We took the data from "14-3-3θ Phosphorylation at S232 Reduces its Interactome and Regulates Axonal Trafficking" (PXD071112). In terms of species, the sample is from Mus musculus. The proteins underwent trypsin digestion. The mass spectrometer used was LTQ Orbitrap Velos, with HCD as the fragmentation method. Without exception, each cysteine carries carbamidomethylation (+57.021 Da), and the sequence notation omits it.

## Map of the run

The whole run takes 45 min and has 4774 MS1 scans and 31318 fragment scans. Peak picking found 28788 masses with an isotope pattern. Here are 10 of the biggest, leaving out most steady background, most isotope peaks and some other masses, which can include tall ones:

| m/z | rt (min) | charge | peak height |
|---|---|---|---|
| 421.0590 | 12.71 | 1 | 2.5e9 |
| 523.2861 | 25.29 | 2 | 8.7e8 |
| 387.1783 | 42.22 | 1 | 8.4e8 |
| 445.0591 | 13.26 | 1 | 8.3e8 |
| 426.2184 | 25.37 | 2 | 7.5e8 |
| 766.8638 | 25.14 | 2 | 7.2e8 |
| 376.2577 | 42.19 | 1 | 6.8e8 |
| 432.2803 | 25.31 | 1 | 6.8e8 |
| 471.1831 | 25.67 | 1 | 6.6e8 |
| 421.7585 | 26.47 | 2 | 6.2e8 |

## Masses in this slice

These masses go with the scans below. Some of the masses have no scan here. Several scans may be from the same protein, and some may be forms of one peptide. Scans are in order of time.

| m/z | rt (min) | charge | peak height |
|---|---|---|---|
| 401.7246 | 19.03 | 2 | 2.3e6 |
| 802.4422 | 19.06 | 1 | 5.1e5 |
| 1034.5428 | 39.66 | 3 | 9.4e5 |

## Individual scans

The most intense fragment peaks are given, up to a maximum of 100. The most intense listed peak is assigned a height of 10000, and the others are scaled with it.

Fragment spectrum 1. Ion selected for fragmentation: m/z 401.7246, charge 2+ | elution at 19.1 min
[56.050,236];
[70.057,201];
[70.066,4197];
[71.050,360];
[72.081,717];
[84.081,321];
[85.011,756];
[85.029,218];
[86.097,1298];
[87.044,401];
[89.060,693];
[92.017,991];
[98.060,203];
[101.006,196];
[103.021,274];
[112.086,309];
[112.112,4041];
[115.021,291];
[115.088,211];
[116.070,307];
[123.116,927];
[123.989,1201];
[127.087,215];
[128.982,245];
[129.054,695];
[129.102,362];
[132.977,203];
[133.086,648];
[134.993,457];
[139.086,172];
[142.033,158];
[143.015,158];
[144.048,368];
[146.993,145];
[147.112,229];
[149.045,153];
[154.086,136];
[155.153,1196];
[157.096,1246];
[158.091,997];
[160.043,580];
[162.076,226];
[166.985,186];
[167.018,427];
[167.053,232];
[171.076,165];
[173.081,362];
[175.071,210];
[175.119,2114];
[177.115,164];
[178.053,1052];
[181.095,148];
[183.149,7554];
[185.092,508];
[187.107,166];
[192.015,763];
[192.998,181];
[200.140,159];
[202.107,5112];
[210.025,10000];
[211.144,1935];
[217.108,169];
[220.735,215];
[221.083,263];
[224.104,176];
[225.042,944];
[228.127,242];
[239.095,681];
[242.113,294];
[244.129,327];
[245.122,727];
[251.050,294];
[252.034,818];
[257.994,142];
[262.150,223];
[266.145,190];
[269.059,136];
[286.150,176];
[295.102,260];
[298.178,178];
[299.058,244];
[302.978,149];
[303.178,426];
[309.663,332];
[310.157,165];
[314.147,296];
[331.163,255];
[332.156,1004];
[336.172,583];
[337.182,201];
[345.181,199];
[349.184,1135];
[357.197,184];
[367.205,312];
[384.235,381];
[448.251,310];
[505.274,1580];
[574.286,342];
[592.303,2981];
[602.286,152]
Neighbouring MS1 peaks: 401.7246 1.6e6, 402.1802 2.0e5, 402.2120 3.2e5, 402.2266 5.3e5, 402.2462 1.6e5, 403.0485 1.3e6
Assigned peaks: y1+ (175.119) | y2+ (262.150) | y3+ (349.184) | y4+ (448.251) | y5+ (505.274) | y6+ (592.303) | b2+ (211.144) | b3+ (298.178) | y1-NH3+ (158.091) | y2-NH3+ (245.122) | y3-NH3+ (332.156) | y6-H2O+ (574.286) | b4-H2O+ (337.182) | a1+ (112.112) | a2+ (183.149) | internal-SGV (244.129) | internal-SGVS (331.163) | imm V (72.081) | imm L/I (86.097) | imm R-NH3 (112.086)
Putative peptide: [Delta:H(2)C(2)]-LASGVSSR [very likely, 85%] / another sequence or form [long shot, 15%]

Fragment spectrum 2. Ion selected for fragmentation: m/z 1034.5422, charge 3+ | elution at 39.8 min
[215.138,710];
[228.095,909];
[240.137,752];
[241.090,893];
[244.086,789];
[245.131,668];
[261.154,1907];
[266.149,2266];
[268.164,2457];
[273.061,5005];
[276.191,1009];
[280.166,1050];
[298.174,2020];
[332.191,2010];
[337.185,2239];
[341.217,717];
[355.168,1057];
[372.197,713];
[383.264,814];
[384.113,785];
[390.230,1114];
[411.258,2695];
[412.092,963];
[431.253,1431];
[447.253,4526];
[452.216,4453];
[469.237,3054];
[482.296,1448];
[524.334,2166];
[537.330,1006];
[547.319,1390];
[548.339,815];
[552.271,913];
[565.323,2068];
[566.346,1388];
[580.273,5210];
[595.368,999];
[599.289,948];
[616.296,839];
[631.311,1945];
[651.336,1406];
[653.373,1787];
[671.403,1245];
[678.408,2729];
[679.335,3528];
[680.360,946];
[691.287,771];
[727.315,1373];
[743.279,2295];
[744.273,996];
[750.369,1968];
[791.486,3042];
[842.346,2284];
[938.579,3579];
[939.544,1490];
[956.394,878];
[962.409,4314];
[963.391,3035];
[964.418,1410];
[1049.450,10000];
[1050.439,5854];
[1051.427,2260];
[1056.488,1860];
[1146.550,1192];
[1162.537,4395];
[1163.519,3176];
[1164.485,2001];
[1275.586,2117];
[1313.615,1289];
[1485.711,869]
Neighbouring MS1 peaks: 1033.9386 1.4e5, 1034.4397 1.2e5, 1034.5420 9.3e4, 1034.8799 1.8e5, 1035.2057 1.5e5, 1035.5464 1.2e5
Assigned peaks: no ion series assigned
Putative peptide: none found

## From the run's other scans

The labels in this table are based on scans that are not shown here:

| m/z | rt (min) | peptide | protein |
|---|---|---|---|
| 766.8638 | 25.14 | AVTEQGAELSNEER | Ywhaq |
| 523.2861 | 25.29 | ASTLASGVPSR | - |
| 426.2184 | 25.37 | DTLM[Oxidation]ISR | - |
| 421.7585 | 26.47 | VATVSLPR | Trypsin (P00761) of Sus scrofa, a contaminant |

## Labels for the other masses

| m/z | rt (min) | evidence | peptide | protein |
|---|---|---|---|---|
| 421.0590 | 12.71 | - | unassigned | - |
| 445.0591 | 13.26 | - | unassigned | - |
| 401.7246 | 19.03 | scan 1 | [Delta:H(2)C(2)]-LASGVSSR | - |
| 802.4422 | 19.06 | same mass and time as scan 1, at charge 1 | [Delta:H(2)C(2)]-LASGVSSR | - |
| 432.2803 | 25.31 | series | likely a PEG-type polymer or detergent, one of a series with steps of C2H4O | - |
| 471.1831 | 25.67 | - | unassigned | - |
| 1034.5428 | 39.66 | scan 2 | unassigned | - |
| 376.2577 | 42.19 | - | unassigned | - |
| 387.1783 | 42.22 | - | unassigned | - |